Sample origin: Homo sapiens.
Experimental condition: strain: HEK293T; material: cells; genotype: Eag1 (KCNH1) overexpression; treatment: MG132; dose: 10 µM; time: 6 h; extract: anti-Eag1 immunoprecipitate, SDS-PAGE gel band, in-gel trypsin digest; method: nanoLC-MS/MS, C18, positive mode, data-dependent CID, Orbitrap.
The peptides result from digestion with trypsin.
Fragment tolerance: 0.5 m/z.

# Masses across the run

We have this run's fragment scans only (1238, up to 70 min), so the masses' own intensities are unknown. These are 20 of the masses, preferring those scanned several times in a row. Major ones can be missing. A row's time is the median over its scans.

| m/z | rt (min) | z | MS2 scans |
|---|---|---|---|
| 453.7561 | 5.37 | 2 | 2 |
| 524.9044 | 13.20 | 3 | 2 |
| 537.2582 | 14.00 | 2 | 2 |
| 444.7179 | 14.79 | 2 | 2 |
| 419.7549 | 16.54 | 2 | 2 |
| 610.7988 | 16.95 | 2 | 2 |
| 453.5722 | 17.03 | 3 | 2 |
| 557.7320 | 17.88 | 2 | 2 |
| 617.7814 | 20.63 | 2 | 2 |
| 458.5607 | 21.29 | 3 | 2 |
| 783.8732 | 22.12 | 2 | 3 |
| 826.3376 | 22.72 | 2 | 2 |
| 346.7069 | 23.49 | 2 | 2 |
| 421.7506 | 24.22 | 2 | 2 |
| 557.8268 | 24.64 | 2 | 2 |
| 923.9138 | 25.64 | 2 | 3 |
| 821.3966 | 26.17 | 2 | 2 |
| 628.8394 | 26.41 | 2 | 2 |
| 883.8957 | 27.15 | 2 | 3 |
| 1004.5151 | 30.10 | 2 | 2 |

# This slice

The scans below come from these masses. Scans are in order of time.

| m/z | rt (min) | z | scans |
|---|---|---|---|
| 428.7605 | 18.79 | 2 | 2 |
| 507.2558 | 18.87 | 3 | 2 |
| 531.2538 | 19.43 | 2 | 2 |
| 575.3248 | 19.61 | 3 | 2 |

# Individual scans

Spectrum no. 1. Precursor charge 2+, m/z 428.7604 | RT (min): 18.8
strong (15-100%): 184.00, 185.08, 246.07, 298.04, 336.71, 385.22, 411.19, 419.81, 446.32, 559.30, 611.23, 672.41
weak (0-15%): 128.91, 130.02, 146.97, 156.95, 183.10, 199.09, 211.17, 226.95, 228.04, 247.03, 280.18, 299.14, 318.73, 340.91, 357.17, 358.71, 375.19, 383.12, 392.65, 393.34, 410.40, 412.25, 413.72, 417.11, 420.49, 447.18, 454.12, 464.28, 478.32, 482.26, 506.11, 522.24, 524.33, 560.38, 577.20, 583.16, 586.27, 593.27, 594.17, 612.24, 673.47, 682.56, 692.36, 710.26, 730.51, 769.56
Fragment annotation:
146.97,y1
246.07,y2
375.19,y3
446.32,y4
559.30,y5
672.41,y6
336.71,y6++
385.22,y7++
185.08,b2
298.04,b3
411.19,b4
482.26,b5
611.23,b6
710.26,b7
228.04,y2-H2O
357.17,y3-H2O
393.34,b4-H2O
464.28,b5-H2O
593.27,b6-H2O
692.36,b7-H2O
156.95,a2
419.81,parent-H2O++
412.25,b4 isotope
447.18,y4 isotope
560.38,y5 isotope
594.17,b6-H2O isotope
612.24,b6 isotope
673.47,y6 isotope
Peptide: SPILAEVK [almost certain]

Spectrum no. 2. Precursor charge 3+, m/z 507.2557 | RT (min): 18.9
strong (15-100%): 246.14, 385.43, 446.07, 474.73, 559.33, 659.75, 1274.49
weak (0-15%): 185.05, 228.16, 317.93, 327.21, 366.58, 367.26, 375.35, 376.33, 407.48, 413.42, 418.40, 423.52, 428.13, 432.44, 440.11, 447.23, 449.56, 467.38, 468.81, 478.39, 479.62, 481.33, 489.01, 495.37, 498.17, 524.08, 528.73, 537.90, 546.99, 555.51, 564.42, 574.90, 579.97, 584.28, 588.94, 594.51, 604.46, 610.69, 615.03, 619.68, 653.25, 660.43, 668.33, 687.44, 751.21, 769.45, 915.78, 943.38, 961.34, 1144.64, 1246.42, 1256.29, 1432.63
Fragment annotation:
478.39,y10-H2O++
564.42,b13-H2O++
446.07,b5 or y4
604.46,y6 or b7
Peptide: SSSSPTGQIASAADIK [about even] or SREMQDVDLAEVK [less likely]

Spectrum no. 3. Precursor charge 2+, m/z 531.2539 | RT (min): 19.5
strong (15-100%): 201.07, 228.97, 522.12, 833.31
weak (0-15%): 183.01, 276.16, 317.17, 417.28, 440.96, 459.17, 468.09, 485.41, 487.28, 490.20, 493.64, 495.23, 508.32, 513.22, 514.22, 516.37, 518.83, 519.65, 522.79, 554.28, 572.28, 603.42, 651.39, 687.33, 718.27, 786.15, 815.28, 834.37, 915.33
Fragment annotation:
276.16,y2
490.20,y4
603.42,y5
833.31,y7
417.28,y7++
228.97,b2
459.17,b4
915.33,b8
201.07,a2
522.12,parent-H2O++
834.37,y7 isotope
Peptide: DLDDLDVEK [almost certain]

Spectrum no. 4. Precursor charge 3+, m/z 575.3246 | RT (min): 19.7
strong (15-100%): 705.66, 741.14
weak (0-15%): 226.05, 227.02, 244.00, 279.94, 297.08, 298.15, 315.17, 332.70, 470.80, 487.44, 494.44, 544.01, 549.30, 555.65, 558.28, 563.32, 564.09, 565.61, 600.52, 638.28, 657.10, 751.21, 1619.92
Fragment annotation:
487.44,y8++
544.01,y9++
600.52,y10++
705.66,y12++
470.80,y12+++
741.14,y13++
494.44,y13+++
244.00,b2
315.17,b3
638.28,b6
226.05,b2-H2O
Peptide: NEAPLILPPDHPVRR [almost certain]

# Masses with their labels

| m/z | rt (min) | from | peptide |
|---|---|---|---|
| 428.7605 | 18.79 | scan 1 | SPILAEVK |
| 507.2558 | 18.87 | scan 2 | SSSSPTGQIASAADIK (only a guess) |
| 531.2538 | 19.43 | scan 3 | DLDDLDVEK |
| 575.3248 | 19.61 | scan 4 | NEAPLILPPDHPVRR |